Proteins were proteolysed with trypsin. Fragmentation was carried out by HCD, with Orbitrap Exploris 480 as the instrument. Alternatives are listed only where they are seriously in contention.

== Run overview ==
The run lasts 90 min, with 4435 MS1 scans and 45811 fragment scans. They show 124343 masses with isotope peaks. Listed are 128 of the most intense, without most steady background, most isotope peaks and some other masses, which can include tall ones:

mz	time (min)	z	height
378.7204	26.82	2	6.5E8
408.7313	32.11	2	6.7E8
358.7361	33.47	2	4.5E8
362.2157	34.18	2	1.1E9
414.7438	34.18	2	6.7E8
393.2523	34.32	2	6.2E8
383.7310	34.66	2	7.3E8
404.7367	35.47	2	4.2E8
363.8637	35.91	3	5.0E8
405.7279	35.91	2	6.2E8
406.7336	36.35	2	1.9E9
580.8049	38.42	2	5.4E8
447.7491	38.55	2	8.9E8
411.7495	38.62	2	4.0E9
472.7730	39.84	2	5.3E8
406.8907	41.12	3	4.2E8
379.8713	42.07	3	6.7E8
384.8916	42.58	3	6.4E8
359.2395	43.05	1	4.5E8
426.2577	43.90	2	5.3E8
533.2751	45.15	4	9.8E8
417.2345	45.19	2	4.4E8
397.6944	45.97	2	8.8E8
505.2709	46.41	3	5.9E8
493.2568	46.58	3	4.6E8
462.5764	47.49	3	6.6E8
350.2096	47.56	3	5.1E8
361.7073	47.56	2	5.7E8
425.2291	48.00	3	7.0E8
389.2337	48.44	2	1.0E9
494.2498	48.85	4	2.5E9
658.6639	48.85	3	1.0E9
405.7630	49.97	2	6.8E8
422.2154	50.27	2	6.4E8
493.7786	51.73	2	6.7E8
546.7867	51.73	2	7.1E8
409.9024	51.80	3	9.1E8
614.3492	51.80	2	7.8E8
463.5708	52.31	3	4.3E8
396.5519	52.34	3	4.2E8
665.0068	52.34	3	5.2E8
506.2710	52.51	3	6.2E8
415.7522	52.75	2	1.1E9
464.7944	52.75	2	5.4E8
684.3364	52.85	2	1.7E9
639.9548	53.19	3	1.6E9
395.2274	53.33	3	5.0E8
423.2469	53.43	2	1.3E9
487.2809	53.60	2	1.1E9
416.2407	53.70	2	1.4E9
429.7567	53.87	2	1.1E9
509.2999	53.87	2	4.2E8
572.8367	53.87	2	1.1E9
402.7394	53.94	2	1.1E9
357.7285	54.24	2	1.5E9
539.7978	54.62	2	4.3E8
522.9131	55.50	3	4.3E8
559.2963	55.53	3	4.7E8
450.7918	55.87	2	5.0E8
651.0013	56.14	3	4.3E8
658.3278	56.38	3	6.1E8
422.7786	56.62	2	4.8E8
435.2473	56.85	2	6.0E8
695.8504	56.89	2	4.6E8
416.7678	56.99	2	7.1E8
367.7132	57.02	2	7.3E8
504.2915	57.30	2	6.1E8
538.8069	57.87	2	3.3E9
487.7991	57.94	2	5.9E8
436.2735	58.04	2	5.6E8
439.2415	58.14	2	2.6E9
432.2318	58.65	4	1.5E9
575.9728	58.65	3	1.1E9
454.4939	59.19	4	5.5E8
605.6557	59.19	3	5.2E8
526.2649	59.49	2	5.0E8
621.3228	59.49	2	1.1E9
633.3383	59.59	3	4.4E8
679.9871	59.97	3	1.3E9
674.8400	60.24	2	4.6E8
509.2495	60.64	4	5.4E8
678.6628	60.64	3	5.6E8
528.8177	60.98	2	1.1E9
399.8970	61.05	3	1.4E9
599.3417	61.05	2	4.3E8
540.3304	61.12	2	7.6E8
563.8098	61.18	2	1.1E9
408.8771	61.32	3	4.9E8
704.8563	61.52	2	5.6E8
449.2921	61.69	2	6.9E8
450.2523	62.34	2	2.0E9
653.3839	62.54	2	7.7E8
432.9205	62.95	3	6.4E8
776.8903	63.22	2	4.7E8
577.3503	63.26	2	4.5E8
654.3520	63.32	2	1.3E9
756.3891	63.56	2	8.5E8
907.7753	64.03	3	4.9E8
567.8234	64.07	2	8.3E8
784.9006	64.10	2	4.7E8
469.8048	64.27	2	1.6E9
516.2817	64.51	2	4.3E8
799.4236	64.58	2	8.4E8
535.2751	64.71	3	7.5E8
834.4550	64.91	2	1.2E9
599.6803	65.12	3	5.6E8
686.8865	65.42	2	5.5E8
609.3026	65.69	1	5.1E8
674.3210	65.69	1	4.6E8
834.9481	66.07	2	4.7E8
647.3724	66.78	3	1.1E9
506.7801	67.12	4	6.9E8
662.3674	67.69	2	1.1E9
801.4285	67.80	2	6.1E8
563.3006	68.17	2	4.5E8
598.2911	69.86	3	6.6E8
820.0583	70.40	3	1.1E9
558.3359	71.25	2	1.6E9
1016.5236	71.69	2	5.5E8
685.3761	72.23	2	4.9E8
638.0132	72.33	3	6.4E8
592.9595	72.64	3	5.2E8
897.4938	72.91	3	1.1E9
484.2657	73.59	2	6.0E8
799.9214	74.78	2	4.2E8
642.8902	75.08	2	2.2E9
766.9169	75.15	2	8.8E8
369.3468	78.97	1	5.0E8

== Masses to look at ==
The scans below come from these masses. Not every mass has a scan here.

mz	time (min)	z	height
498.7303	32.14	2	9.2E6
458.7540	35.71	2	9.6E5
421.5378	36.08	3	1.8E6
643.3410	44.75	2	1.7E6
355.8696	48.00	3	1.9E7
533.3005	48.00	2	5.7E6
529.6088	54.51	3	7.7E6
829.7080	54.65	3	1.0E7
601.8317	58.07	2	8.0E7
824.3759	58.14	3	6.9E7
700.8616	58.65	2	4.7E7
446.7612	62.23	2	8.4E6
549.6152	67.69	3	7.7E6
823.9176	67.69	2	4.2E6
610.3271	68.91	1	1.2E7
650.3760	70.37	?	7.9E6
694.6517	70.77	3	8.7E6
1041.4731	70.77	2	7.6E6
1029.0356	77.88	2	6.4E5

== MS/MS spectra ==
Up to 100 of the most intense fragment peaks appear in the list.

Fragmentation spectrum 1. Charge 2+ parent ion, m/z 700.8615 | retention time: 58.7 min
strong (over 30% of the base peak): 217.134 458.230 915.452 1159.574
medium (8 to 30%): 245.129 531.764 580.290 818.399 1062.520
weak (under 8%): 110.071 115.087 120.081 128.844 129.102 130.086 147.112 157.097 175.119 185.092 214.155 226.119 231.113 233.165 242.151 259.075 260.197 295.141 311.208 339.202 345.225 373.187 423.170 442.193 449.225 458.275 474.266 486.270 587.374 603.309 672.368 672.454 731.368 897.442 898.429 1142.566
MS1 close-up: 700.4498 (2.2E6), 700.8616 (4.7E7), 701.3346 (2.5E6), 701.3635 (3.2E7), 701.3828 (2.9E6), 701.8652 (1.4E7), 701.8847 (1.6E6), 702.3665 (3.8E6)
Proposed peptide: AGIPFPSQEEGLR
Estimated confidence: 99%
Other candidates: none found
Labelled peaks: 175.119 [y1], 345.225 [y3], 474.266 [y4], 603.309 [y5], 731.368 [y6], 818.399 [y7], 915.452 [y8], 458.230 [y8^2], 1062.520 [y9], 531.764 [y9^2], 1159.574 [y10], 580.290 [y10^2], 242.151 [b3], 339.202 [b4], 486.270 [b5], 897.442 [y8-18], 898.429 [y8-17], 449.225 [y8-18^2], 214.155 [a3], 311.208 [a4], 458.275 [a5], 157.097 [internal PS-28], 185.092 [internal PS], 217.134 [internal PF-28], 245.129 [internal PF], 442.193 [internal PSQE], 120.081 [imm(F)]

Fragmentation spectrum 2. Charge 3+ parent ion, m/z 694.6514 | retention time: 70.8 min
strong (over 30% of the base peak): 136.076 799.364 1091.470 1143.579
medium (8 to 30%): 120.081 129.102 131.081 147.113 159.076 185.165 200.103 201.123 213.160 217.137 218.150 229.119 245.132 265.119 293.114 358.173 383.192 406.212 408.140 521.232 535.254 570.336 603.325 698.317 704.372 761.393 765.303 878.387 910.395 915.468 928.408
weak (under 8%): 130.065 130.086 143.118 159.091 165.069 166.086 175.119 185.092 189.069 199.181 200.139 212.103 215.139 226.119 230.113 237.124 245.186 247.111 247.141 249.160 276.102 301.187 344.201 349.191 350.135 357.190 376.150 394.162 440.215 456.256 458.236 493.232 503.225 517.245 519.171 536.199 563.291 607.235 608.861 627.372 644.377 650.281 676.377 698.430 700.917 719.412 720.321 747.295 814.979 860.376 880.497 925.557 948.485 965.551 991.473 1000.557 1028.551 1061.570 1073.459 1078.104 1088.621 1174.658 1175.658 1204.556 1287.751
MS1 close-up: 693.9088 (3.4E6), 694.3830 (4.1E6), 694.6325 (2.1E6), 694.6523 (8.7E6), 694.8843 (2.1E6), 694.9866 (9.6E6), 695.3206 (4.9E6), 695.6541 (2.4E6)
Proposed peptide: SAAQYEDIIYETYEGMAK
Estimated confidence: 99%
Other candidates: none found
Labelled peaks: 147.113 [y1], 218.150 [y2], 349.191 [y3], 406.212 [y4], 535.254 [y5], 698.317 [y6], 799.364 [y7], 928.408 [y8], 1091.470 [y9], 1204.556 [y10], 159.076 [b2], 230.113 [b3], 358.173 [b4], 521.232 [b5], 650.281 [b6], 765.303 [b7], 878.387 [b8], 991.473 [b9], 129.102 [y1-18], 130.086 [y1-17], 200.139 [y2-18], 201.123 [y2-17], 517.245 [y5-18], 910.395 [y8-18], 1073.459 [y9-18], 212.103 [b3-18], 503.225 [b5-18], 747.295 [b7-18], 860.376 [b8-18], 131.081 [a2], 189.069 [internal GM], 200.103 [internal AQ], 229.119 [internal DI], 237.124 [internal TY-28], 265.119 [internal TY], 293.114 [internal YE], 350.135 [internal YEG], 376.150 [internal YET-18], 394.162 [internal YET], 408.140 [internal YED], 536.199 [internal QYED], 136.076 [imm(Y)]

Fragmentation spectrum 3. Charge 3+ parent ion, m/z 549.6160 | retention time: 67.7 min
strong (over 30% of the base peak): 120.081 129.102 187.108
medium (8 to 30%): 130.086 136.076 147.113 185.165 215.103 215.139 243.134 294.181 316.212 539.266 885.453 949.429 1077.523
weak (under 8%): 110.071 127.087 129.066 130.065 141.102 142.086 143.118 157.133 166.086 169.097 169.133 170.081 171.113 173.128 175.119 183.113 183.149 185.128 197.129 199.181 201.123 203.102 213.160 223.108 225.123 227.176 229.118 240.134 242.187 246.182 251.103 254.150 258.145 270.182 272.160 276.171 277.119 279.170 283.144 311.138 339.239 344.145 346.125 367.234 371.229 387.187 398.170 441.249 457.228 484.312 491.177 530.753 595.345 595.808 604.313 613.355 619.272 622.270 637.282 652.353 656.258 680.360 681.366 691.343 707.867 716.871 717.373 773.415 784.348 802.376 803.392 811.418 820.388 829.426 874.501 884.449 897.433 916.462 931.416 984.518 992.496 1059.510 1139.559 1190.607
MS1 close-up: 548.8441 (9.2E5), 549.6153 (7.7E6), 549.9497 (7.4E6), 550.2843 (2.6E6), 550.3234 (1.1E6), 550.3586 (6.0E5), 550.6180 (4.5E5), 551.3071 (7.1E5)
Proposed peptide: DVELLKEESYFFK
Estimated confidence: 99%
Other candidates: none found
Labelled peaks: 147.113 [y1], 294.181 [y2], 441.249 [y3], 604.313 [y4], 691.343 [y5], 820.388 [y6], 949.429 [y7], 1077.523 [y8], 539.266 [y8^2], 1190.607 [y9], 595.808 [y9^2], 652.353 [y10^2], 716.871 [y11^2], 215.103 [b2], 344.145 [b3], 457.228 [b4], 129.102 [y1-18], 130.086 [y1-17], 276.171 [y2-18], 802.376 [y6-18], 931.416 [y7-18], 1059.510 [y8-18], 530.753 [y8-17^2], 707.867 [y11-18^2], 187.108 [a2], 199.181 [internal LL-28], 201.123 [internal VE-28], 215.139 [internal EL-28], 223.108 [internal SY-28], 225.123 [internal EL-18], 227.176 [internal LL], 229.118 [internal VE], 240.134 [internal KE-18], 242.187 [internal LK], 243.134 [internal EL], 251.103 [internal SY], 258.145 [internal KE], 283.144 [internal YF-28], 311.138 [internal YF], 346.125 [internal EES], 371.229 [internal LKE], 387.187 [internal KEE], 398.170 [internal SYF], 484.312 [internal ELLK], 120.081 [imm(F)], 136.076 [imm(Y)], 717.373 [y11^2 isotope]

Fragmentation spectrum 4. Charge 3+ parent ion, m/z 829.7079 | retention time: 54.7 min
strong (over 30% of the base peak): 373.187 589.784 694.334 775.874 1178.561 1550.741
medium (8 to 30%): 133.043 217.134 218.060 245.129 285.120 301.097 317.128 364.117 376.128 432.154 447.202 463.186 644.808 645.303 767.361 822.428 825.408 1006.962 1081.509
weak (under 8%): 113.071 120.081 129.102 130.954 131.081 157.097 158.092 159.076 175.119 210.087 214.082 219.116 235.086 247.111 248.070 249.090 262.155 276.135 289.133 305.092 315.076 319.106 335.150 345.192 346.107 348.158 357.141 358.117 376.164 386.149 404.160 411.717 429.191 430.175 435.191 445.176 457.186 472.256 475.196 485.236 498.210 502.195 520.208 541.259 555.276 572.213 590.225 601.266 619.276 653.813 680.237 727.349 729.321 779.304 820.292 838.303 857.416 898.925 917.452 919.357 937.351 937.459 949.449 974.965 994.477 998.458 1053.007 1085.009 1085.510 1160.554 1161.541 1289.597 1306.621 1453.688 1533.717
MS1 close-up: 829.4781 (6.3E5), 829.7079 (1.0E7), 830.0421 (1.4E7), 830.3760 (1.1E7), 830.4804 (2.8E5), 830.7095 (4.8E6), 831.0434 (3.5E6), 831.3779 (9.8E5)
Proposed peptide: ASC[Carbamidomethyl]GVDTM[Oxidation]VPFQPSGDKPVYC[Carbamidomethyl]R
Estimated confidence: 99%
Other candidates: none found
Labelled peaks: 175.119 [y1], 335.150 [y2], 498.210 [y3], 694.334 [y5], 822.428 [y6], 411.717 [y6^2], 937.459 [y7], 994.477 [y8], 1081.509 [y9], 541.259 [y9^2], 1178.561 [y10], 589.784 [y10^2], 1306.621 [y11], 653.813 [y11^2], 1453.688 [y12], 727.349 [y12^2], 1550.741 [y13], 775.874 [y13^2], 825.408 [y14^2], 898.925 [y15^2], 949.449 [y16^2], 1006.962 [y17^2], 1085.009 [y19^2], 159.076 [b2], 319.106 [b3], 376.128 [b4], 475.196 [b5], 590.225 [b6], 838.303 [b8], 158.092 [y1-17], 1160.554 [y10-18], 1161.541 [y10-17], 1289.597 [y11-17], 644.808 [y11-18^2], 645.303 [y11-17^2], 1533.717 [y13-17], 767.361 [y13-17^2], 917.452 [y16-64^2], 974.965 [y17-64^2], 998.458 [y17-17^2], 1053.007 [y19-64^2], 301.097 [b3-18], 358.117 [b4-18], 457.186 [b5-18], 572.213 [b6-18], 820.292 [b8-18], 919.357 [b9-18], 131.081 [a2], 447.202 [a5], 129.102 [internal GV-28], 157.097 [internal GV], 217.134 [internal PF-28], 218.060 [internal C[Carbamidomethyl]G], 219.116 [internal M[Oxidation]V-28], 245.129 [internal PF], 247.111 [internal M[Oxidation]V], 248.070 [internal SC[Carbamidomethyl]], 249.090 [internal TM[Oxidation]], 276.135 [internal FQ], 305.092 [internal SC[Carbamidomethyl]G], 317.128 [internal C[Carbamidomethyl]GV], 346.107 [internal DTM[Oxidation]-18], 348.158 [internal TM[Oxidation]V], 357.141 [internal PSGD], 364.117 [internal DTM[Oxidation]], 373.187 [internal PFQ], 404.160 [internal SC[Carbamidomethyl]GV], 432.154 [internal C[Carbamidomethyl]GVD], 463.186 [internal VDTM[Oxidation]], 472.256 [internal VPFQ], 485.236 [internal PSGDK], 120.081 [imm(F)], 133.043 [imm(C(cam))], 1085.510 [y19^2 isotope]

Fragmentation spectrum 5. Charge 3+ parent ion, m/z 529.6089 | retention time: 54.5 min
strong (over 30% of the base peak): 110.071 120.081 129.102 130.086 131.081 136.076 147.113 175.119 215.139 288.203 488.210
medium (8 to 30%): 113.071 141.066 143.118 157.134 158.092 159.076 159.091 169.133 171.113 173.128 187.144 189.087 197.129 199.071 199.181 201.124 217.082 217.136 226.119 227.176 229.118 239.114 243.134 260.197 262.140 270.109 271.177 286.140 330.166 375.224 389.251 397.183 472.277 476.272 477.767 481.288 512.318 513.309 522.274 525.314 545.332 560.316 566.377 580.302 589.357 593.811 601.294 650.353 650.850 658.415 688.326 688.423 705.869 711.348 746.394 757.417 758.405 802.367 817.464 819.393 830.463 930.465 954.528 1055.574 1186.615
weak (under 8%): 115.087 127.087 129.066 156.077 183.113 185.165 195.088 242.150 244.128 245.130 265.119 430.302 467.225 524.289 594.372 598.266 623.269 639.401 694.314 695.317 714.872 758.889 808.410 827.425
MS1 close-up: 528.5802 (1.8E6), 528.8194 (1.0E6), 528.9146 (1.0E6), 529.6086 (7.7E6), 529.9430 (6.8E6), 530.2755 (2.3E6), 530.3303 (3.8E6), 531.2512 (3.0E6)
Proposed peptide: ASEIMTHEVITLDK
Estimated confidence: 99%
Other candidates: none found
Labelled peaks: 147.113 [y1], 262.140 [y2], 375.224 [y3], 476.272 [y4], 589.357 [y5], 688.423 [y6], 817.464 [y7], 954.528 [y8], 477.767 [y8^2], 1055.574 [y9], 1186.615 [y10], 593.811 [y10^2], 650.353 [y11^2], 714.872 [y12^2], 159.076 [b2], 129.102 [y1-18], 130.086 [y1-17], 244.128 [y2-18], 705.869 [y12-18^2], 141.066 [b2-18], 270.109 [b3-18], 131.081 [a2], 330.166 [internal SEI], 467.225 [internal THEV], 110.071 [imm(H)], 650.850 [y11^2 isotope]

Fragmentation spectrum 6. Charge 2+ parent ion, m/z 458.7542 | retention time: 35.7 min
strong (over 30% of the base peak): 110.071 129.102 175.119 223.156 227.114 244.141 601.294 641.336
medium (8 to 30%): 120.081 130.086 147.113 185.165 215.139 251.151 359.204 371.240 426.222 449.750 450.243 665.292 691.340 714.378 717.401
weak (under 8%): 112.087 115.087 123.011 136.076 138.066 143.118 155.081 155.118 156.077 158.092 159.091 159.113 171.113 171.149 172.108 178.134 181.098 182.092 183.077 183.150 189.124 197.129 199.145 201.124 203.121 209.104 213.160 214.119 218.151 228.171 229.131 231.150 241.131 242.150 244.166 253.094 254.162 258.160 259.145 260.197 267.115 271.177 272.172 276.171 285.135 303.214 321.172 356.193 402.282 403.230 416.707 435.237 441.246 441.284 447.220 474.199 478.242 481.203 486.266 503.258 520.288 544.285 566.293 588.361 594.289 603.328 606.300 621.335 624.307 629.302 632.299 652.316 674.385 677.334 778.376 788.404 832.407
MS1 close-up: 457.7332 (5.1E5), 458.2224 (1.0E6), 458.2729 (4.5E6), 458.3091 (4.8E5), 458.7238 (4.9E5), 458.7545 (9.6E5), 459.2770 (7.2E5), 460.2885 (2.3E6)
Proposed peptide: KFPGNPTR
Estimated confidence: 98%
Other candidates: none found
Labelled peaks: 175.119 [y1], 788.404 [y7], 276.171 [b2], 544.285 [b5], 641.336 [b6], 321.172 [b6^2], 158.092 [y1-17], 258.160 [b2-18], 259.145 [b2-17], 356.193 [b3-17], 624.307 [b6-17], 449.750 [prec-18^2], 450.243 [prec-17^2], 112.087 [imm(R-17)], 120.081 [imm(F)]
Another precursor seems to contribute: HIDDIM[Oxidation]R [z=2] - 251.151 [b2], 435.237 [y3], 481.203 [b4], 594.289 [b5], 665.292 [y5], 778.376 [y6]

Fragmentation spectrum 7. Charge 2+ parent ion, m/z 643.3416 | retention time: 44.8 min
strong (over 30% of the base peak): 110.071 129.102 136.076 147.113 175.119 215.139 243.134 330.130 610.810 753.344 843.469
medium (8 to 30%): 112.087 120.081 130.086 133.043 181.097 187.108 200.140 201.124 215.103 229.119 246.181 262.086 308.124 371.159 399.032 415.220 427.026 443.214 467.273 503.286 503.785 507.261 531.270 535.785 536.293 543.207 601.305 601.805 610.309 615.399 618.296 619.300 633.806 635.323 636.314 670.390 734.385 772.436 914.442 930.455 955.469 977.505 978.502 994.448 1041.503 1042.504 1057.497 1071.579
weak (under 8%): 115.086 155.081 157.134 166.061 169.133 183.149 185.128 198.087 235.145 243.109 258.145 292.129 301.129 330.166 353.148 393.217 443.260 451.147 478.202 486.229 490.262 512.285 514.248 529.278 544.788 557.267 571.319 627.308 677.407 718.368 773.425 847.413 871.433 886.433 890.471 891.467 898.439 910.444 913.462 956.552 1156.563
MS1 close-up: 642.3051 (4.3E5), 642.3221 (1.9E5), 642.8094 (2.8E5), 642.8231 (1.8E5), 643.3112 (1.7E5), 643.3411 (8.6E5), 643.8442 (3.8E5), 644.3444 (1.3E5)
Proposed peptide: DVDIAKPGESVR
Estimated confidence: 99%
Other candidates: none found
Labelled peaks: 175.119 [y1], 490.262 [y4], 772.436 [y7], 843.469 [y8], 956.552 [y9], 1071.579 [y10], 536.293 [y10^2], 215.103 [b2], 330.130 [b3], 443.214 [b4], 514.248 [b5], 529.278 [y5-18], 627.308 [y6-17], 187.108 [a2], 415.220 [a4], 112.087 [imm(R-17)]

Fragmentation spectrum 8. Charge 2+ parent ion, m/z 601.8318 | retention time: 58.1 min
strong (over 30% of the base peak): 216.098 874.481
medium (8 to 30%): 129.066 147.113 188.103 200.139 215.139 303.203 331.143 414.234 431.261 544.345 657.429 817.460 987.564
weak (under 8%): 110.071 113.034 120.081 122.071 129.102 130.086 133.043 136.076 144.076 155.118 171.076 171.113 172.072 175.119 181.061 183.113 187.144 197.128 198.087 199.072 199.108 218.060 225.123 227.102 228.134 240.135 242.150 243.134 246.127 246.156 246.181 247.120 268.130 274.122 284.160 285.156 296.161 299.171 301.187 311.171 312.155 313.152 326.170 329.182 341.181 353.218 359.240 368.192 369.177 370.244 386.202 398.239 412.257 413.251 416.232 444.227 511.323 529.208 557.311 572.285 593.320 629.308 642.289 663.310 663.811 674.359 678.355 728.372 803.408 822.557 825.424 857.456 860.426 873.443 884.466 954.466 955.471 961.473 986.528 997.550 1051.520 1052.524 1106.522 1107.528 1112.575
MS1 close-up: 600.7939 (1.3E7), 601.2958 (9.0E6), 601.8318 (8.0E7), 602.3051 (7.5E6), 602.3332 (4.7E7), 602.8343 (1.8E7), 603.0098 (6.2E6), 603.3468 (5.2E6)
Proposed peptide: TNIGC[Carbamidomethyl]IIQGVK
Estimated confidence: 99%
Other candidates: none found
Labelled peaks: 147.113 [y1], 246.181 [y2], 303.203 [y3], 431.261 [y4], 544.345 [y5], 657.429 [y6], 817.460 [y7], 874.481 [y8], 987.564 [y9], 216.098 [b2], 329.182 [b3], 386.202 [b4], 129.102 [y1-18], 130.086 [y1-17], 413.251 [y4-18], 414.234 [y4-17], 857.456 [y8-17], 198.087 [b2-18], 199.072 [b2-17], 311.171 [b3-18], 312.155 [b3-17], 368.192 [b4-18], 369.177 [b4-17], 529.208 [b5-17], 642.289 [b6-17], 188.103 [a2], 301.187 [a3], 593.320 [prec-17^2], 171.113 [internal IG], 200.139 [internal NI-28], 218.060 [internal GC[Carbamidomethyl]], 228.134 [internal NI], 242.150 [internal IQ], 246.127 [internal C[Carbamidomethyl]I-28], 274.122 [internal C[Carbamidomethyl]I], 285.156 [internal NIG], 299.171 [internal IQG], 331.143 [internal IGC[Carbamidomethyl]], 398.239 [internal IQGV], 412.257 [internal IIQG], 444.227 [internal IGC[Carbamidomethyl]I], 133.043 [imm(C(cam))]

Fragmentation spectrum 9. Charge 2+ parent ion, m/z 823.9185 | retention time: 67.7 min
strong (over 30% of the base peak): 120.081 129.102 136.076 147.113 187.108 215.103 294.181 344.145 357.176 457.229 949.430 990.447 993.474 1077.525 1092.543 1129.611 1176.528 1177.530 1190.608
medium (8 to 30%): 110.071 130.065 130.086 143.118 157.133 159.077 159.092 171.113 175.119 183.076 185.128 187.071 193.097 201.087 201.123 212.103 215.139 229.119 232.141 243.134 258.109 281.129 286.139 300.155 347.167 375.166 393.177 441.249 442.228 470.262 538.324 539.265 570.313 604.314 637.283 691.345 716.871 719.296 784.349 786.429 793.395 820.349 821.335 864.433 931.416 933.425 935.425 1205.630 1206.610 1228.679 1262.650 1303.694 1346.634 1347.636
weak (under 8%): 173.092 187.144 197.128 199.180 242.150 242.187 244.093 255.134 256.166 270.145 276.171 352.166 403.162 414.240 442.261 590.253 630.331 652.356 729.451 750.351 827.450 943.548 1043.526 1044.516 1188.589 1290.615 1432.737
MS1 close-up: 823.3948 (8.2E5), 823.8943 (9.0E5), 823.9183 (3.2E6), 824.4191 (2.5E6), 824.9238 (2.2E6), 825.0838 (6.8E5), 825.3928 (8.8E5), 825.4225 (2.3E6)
Same neutral mass as scan 3, in a different charge state and at about the same time. Shared peaks include scan 3's y4, y5, y7, y8, y8^2, y9, y10^2 and y11^2.
Proposed peptide: DVELLKEESYFFK
Estimated confidence: 99%
Other candidates: none found
Labelled peaks: 147.113 [y1], 294.181 [y2], 441.249 [y3], 604.314 [y4], 691.345 [y5], 949.430 [y7], 1077.525 [y8], 539.265 [y8^2], 1190.608 [y9], 1303.694 [y10], 652.356 [y10^2], 1432.737 [y11], 716.871 [y11^2], 215.103 [b2], 344.145 [b3], 457.229 [b4], 570.313 [b5], 827.450 [b7], 1043.526 [b9], 129.102 [y1-18], 130.086 [y1-17], 276.171 [y2-18], 931.416 [y7-18], 1188.589 [b10-18], 187.108 [a2], 201.123 [internal VE-28], 215.139 [internal EL-28], 229.119 [internal VE], 242.187 [internal LK], 243.134 [internal EL], 120.081 [imm(F)], 136.076 [imm(Y)]

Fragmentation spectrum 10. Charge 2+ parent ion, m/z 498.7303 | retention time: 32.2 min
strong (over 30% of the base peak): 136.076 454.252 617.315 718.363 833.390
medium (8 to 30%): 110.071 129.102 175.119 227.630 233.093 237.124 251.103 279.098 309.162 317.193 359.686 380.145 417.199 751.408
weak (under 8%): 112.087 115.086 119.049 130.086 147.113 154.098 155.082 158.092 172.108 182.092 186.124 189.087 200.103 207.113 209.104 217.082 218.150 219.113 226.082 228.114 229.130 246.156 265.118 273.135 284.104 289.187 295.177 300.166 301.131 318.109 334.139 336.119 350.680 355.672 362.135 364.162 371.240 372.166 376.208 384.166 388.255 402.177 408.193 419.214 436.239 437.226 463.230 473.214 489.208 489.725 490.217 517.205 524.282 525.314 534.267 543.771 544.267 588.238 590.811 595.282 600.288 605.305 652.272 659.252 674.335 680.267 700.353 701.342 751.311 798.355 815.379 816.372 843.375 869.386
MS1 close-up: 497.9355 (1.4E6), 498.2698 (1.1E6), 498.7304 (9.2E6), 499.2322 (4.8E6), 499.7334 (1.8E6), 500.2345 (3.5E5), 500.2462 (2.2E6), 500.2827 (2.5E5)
Proposed peptide: YDTYHAAR
Estimated confidence: 99%
Other candidates: none found
Labelled peaks: 175.119 [y1], 246.156 [y2], 317.193 [y3], 454.252 [y4], 227.630 [y4^2], 617.315 [y5], 309.162 [y5^2], 718.363 [y6], 359.686 [y6^2], 833.390 [y7], 417.199 [y7^2], 279.098 [b2], 380.145 [b3], 680.267 [b5], 751.311 [b6], 158.092 [y1-17], 229.130 [y2-17], 300.166 [y3-17], 436.239 [y4-18], 437.226 [y4-17], 600.288 [y5-17], 700.353 [y6-18], 701.342 [y6-17], 350.680 [y6-18^2], 815.379 [y7-18], 408.193 [y7-18^2], 362.135 [b3-18], 251.103 [a2], 652.272 [a5], 489.725 [prec-18^2], 490.217 [prec-17^2], 189.087 [internal DT-28], 209.104 [internal HA], 217.082 [internal DT], 237.124 [internal TY-28], 265.118 [internal TY], 273.135 [internal YH-28], 301.131 [internal YH], 372.166 [internal YHA], 384.166 [internal TYH-18], 402.177 [internal TYH], 473.214 [internal TYHA], 517.205 [internal DTYH], 110.071 [imm(H)], 112.087 [imm(R-17)], 136.076 [imm(Y)]

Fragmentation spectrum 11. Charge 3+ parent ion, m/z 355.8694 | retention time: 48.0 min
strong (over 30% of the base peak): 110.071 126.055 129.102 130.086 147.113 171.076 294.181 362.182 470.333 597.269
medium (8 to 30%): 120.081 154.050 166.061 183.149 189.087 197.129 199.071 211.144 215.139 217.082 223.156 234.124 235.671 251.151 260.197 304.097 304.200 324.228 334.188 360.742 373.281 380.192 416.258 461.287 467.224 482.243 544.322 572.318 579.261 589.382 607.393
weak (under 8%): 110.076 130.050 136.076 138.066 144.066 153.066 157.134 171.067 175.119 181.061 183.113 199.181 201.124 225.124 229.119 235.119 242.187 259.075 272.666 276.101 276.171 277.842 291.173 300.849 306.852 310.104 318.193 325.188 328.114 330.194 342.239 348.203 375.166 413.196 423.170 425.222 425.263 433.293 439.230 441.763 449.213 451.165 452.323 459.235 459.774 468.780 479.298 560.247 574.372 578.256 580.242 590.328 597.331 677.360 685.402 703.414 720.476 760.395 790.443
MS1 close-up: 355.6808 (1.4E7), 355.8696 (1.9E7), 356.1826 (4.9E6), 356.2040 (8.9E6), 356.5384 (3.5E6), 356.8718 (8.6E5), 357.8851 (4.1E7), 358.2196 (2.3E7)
Proposed peptide: ESELHPLLK
Estimated confidence: 99%
Other candidates: none found
Labelled peaks: 147.113 [y1], 260.197 [y2], 373.281 [y3], 470.333 [y4], 235.671 [y4^2], 607.393 [y5], 304.200 [y5^2], 720.476 [y6], 360.742 [y6^2], 425.263 [y7^2], 468.780 [y8^2], 217.082 [b2], 129.102 [y1-18], 130.086 [y1-17], 242.187 [y2-18], 452.323 [y4-18], 416.258 [y7-18^2], 459.774 [y8-18^2], 199.071 [b2-18], 328.114 [b3-18], 578.256 [b5-18], 189.087 [a2], 324.228 [internal PLL], 348.203 [internal LHP], 362.182 [internal ELH-18], 380.192 [internal ELH], 461.287 [internal LHPL], 467.224 [internal SELH], 110.071 [imm(H)]

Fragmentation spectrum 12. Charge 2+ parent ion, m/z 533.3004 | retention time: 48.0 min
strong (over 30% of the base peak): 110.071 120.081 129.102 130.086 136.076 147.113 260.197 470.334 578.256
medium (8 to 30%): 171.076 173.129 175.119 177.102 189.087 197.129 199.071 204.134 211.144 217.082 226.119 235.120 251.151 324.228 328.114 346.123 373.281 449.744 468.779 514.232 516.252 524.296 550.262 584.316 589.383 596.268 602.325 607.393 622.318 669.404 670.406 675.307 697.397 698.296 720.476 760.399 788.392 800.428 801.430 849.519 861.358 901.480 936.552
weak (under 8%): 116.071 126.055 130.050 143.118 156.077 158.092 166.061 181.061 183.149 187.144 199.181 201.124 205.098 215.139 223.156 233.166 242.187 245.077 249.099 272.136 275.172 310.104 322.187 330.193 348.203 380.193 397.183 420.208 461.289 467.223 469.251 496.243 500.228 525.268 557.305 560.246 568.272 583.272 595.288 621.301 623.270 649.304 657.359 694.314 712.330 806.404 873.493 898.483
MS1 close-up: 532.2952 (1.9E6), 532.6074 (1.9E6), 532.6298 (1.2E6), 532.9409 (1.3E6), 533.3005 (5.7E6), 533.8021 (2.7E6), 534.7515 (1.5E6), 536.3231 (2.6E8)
The same neutral mass as scan 11, in a different charge state and at about the same time. Shared peaks include scan 11's b2, y1, y2, y3, y4, y5, y6 and y8^2.
Proposed peptide: ESELHPLLK
Estimated confidence: 99%
Other candidates: none found
Labelled peaks: 147.113 [y1], 260.197 [y2], 373.281 [y3], 470.334 [y4], 607.393 [y5], 720.476 [y6], 849.519 [y7], 936.552 [y8], 468.779 [y8^2], 217.082 [b2], 346.123 [b3], 596.268 [b5], 806.404 [b7], 129.102 [y1-18], 130.086 [y1-17], 242.187 [y2-18], 199.071 [b2-18], 328.114 [b3-18], 578.256 [b5-18], 675.307 [b6-18], 788.392 [b7-18], 901.480 [b8-18], 189.087 [a2], 568.272 [a5], 524.296 [prec-18^2], 183.149 [internal PL-28], 211.144 [internal PL], 223.156 [internal LH-28], 235.120 [internal HP], 251.151 [internal LH], 324.228 [internal PLL], 348.203 [internal LHP], 380.193 [internal ELH], 461.289 [internal LHPL], 467.223 [internal SELH], 110.071 [imm(H)]

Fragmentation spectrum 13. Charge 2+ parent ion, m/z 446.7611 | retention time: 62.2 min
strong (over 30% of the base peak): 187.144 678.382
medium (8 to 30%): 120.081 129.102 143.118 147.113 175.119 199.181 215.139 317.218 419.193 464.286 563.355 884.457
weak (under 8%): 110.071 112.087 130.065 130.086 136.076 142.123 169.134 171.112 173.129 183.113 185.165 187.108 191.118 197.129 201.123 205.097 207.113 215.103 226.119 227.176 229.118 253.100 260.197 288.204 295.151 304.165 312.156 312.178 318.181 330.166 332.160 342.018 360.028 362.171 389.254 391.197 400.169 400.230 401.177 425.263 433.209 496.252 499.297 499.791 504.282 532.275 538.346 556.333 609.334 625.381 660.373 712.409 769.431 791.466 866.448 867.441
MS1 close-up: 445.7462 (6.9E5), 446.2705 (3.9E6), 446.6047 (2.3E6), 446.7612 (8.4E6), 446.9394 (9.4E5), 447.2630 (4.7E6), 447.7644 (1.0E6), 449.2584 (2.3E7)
Proposed peptide: TLDVFGIK
Estimated confidence: 99%
Other candidates: none found
Labelled peaks: 147.113 [y1], 260.197 [y2], 317.218 [y3], 464.286 [y4], 563.355 [y5], 678.382 [y6], 791.466 [y7], 215.139 [b2], 330.166 [b3], 129.102 [y1-18], 130.086 [y1-17], 660.373 [y6-18], 197.129 [b2-18], 312.156 [b3-18], 187.144 [a2], 143.118 [internal GI-28], 171.112 [internal GI], 187.108 [internal DV-28], 201.123 [internal LD-28], 205.097 [internal FG], 215.103 [internal DV], 229.118 [internal LD], 304.165 [internal VFG], 318.181 [internal FGI], 362.171 [internal DVF], 419.193 [internal DVFG], 120.081 [imm(F)]

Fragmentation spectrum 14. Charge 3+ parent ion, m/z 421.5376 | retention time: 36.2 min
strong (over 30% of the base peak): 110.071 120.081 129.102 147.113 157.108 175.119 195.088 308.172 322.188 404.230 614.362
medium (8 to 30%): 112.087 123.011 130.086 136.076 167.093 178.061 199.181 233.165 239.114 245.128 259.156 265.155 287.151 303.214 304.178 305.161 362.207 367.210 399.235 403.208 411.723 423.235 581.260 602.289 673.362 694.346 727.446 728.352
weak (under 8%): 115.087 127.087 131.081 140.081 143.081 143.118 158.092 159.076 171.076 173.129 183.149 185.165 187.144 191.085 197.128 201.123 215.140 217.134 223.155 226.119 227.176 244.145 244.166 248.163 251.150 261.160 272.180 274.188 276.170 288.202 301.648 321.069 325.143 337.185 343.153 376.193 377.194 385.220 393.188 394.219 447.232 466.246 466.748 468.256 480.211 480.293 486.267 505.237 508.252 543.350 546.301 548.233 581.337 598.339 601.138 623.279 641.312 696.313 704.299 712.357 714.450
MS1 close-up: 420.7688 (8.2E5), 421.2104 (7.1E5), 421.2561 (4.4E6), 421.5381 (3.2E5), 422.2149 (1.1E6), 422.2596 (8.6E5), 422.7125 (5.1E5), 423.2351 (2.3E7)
Proposed peptide: KVC[Carbamidomethyl]C[Carbamidomethyl]LPESNR
Estimated confidence: 90%
Other candidates: none found
Labelled peaks: 175.119 [y1], 376.193 [y3], 505.237 [y4], 602.289 [y5], 301.648 [y5^2], 548.233 [b4], 157.108 [y1-18], 158.092 [y1-17], 112.087 [imm(R-17)]

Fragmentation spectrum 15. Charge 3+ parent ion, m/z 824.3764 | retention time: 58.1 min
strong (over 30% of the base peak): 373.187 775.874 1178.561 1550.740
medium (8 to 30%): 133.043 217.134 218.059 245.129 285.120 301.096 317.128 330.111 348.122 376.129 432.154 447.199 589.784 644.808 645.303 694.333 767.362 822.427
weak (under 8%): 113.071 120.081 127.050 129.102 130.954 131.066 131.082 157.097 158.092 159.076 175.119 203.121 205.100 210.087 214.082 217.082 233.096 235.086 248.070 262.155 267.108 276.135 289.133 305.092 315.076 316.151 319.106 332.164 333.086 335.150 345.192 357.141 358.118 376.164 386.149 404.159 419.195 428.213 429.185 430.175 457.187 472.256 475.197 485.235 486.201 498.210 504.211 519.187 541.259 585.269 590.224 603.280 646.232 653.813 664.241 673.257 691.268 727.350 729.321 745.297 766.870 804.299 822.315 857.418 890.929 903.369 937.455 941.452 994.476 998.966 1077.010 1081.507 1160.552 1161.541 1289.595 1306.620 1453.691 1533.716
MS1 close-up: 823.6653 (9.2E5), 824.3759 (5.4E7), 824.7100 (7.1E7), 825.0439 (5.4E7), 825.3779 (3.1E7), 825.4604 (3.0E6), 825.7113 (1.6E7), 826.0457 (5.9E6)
Compared with scan 4, this peptide measures about 15.99 Da lighter. The peaks in common include that scan's y10, y10^2, y11, y11^2, y12, y12^2, y13 and y13^2. Shifted by that mass, divided by the ion's charge: scan 4's b8 to 822.315, y15^2 to 890.929, y16^2 to 941.452, y17^2 to 998.966, y19^2 to 1077.010.
Proposed peptide: ASC[Carbamidomethyl]GVDTMVPFQPSGDKPVYC[Carbamidomethyl]R
Estimated confidence: 99%
Other candidates: none found
Labelled peaks: 175.119 [y1], 335.150 [y2], 498.210 [y3], 694.333 [y5], 822.427 [y6], 937.455 [y7], 994.476 [y8], 1081.507 [y9], 541.259 [y9^2], 1178.561 [y10], 589.784 [y10^2], 1306.620 [y11], 653.813 [y11^2], 1453.691 [y12], 727.350 [y12^2], 1550.740 [y13], 775.874 [y13^2], 890.929 [y15^2], 941.452 [y16^2], 998.966 [y17^2], 1077.010 [y19^2], 159.076 [b2], 319.106 [b3], 376.129 [b4], 475.197 [b5], 590.224 [b6], 691.268 [b7], 822.315 [b8], 158.092 [y1-17], 1160.552 [y10-18], 1161.541 [y10-17], 1289.595 [y11-17], 644.808 [y11-18^2], 645.303 [y11-17^2], 1533.716 [y13-17], 766.870 [y13-18^2], 767.362 [y13-17^2], 301.096 [b3-18], 358.118 [b4-18], 457.187 [b5-18], 673.257 [b7-18], 804.299 [b8-18], 903.369 [b9-18], 131.082 [a2], 447.199 [a5], 129.102 [internal GV-28], 157.097 [internal GV], 205.100 [internal TM-28], 217.082 [internal DT], 217.134 [internal PF-28], 218.059 [internal C[Carbamidomethyl]G], 233.096 [internal TM], 245.129 [internal PF], 248.070 [internal SC[Carbamidomethyl]], 276.135 [internal FQ], 305.092 [internal SC[Carbamidomethyl]G], 316.151 [internal VDT], 317.128 [internal C[Carbamidomethyl]GV], 330.111 [internal DTM-18], 332.164 [internal TMV], 348.122 [internal DTM], 357.141 [internal PSGD], 373.187 [internal PFQ], 404.159 [internal SC[Carbamidomethyl]GV], 432.154 [internal C[Carbamidomethyl]GVD], 472.256 [internal VPFQ], 485.235 [internal PSGDK], 120.081 [imm(F)], 133.043 [imm(C(cam))]

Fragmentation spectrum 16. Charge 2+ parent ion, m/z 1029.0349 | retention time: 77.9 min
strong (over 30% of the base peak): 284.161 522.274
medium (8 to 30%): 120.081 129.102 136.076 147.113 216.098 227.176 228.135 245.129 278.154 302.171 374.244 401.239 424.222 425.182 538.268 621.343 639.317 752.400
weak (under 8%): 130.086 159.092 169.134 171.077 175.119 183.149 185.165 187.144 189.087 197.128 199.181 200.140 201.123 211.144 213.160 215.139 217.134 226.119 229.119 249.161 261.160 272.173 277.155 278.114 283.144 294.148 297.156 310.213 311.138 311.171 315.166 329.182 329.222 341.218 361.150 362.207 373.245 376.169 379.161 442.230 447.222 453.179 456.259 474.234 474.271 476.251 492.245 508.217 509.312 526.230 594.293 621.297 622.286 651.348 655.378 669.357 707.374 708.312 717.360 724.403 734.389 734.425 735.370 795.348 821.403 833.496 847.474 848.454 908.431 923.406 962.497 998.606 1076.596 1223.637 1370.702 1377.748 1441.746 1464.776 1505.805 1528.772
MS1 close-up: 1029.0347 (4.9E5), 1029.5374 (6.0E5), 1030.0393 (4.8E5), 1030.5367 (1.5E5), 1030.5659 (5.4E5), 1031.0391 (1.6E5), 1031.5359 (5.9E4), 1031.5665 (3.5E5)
Proposed peptide: STIVQSAFM[Oxidation]GWVIVPFMK
Estimated confidence: 99%
Other candidates: none found
Labelled peaks: 147.113 [y1], 278.154 [y2], 522.274 [y4], 621.343 [y5], 734.425 [y6], 833.496 [y7], 1076.596 [y9], 1223.637 [y10], 1370.702 [y11], 1441.746 [y12], 1528.772 [y13], 189.087 [b2], 302.171 [b3], 401.239 [b4], 129.102 [y1-18], 130.086 [y1-17], 1377.748 [y12-64], 1464.776 [y13-64], 171.077 [b2-18], 284.161 [b3-18], 669.357 [b7-18], 373.245 [a4], 297.156 [internal VQS-18], 310.213 [internal IVP], 315.166 [internal VQS], 341.218 [internal IVQ], 376.169 [internal PFM], 453.179 [internal SAFM[Oxidation]], 456.259 [internal GWVI], 120.081 [imm(F)], 159.092 [imm(W)]

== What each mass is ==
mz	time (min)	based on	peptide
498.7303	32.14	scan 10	YDTYHAAR
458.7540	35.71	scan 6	KFPGNPTR
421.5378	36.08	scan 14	KVC[Carbamidomethyl]C[Carbamidomethyl]LPESNR
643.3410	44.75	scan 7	DVDIAKPGESVR
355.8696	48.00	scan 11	ESELHPLLK
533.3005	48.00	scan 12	ESELHPLLK
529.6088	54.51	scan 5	ASEIMTHEVITLDK
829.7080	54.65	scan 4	ASC[Carbamidomethyl]GVDTM[Oxidation]VPFQPSGDKPVYC[Carbamidomethyl]R
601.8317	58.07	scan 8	TNIGC[Carbamidomethyl]IIQGVK
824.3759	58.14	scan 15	ASC[Carbamidomethyl]GVDTMVPFQPSGDKPVYC[Carbamidomethyl]R
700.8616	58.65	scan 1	AGIPFPSQEEGLR
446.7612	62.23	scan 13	TLDVFGIK
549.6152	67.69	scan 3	DVELLKEESYFFK
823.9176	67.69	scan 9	DVELLKEESYFFK
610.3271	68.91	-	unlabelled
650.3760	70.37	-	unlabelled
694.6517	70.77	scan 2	SAAQYEDIIYETYEGMAK
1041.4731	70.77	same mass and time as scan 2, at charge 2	SAAQYEDIIYETYEGMAK
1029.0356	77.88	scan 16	STIVQSAFM[Oxidation]GWVIVPFMK